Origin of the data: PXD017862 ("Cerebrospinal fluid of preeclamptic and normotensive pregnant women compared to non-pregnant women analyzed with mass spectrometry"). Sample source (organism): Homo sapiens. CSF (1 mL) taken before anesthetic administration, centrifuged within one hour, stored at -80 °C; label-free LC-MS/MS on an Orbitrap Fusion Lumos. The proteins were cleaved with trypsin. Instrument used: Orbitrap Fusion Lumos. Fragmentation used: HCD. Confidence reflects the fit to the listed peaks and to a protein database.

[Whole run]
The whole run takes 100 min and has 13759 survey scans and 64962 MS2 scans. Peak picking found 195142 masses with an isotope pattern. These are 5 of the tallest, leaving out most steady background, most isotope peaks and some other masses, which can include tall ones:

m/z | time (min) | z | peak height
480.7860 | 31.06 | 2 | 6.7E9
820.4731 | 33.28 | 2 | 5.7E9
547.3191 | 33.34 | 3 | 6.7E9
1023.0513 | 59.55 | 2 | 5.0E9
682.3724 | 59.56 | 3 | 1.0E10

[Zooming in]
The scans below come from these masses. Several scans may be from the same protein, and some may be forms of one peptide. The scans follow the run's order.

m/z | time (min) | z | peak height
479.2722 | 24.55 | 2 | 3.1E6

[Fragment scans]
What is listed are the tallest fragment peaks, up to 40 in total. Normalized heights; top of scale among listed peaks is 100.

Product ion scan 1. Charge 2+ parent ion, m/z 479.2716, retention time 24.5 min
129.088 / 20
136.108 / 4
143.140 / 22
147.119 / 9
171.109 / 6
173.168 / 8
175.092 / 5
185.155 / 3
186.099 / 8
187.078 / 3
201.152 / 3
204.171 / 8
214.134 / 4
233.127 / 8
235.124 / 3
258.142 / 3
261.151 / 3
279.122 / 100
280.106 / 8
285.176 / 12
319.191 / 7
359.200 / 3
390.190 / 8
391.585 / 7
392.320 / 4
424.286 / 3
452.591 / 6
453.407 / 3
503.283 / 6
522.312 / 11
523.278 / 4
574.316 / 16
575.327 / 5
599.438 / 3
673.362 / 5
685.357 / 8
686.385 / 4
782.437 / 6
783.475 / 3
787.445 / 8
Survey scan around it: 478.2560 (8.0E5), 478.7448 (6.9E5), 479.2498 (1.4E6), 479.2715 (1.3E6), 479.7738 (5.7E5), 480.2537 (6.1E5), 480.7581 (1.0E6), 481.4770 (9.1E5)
Hits: {"GINVALAN(+0.98)GK": "likely, 75%"}
Protein: Protein FAM3C (FAM3C, Q92520), if the peptide is right
Assignments:
ion	m/z
b2	171.109
y4	390.190
y5	503.283
y6	574.316
y6 isotope	575.327
y7	673.362
y8	787.445

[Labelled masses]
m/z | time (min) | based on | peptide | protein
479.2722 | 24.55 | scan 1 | GINVALAN(+0.98)GK (uncertain) | FAM3C, if the peptide is right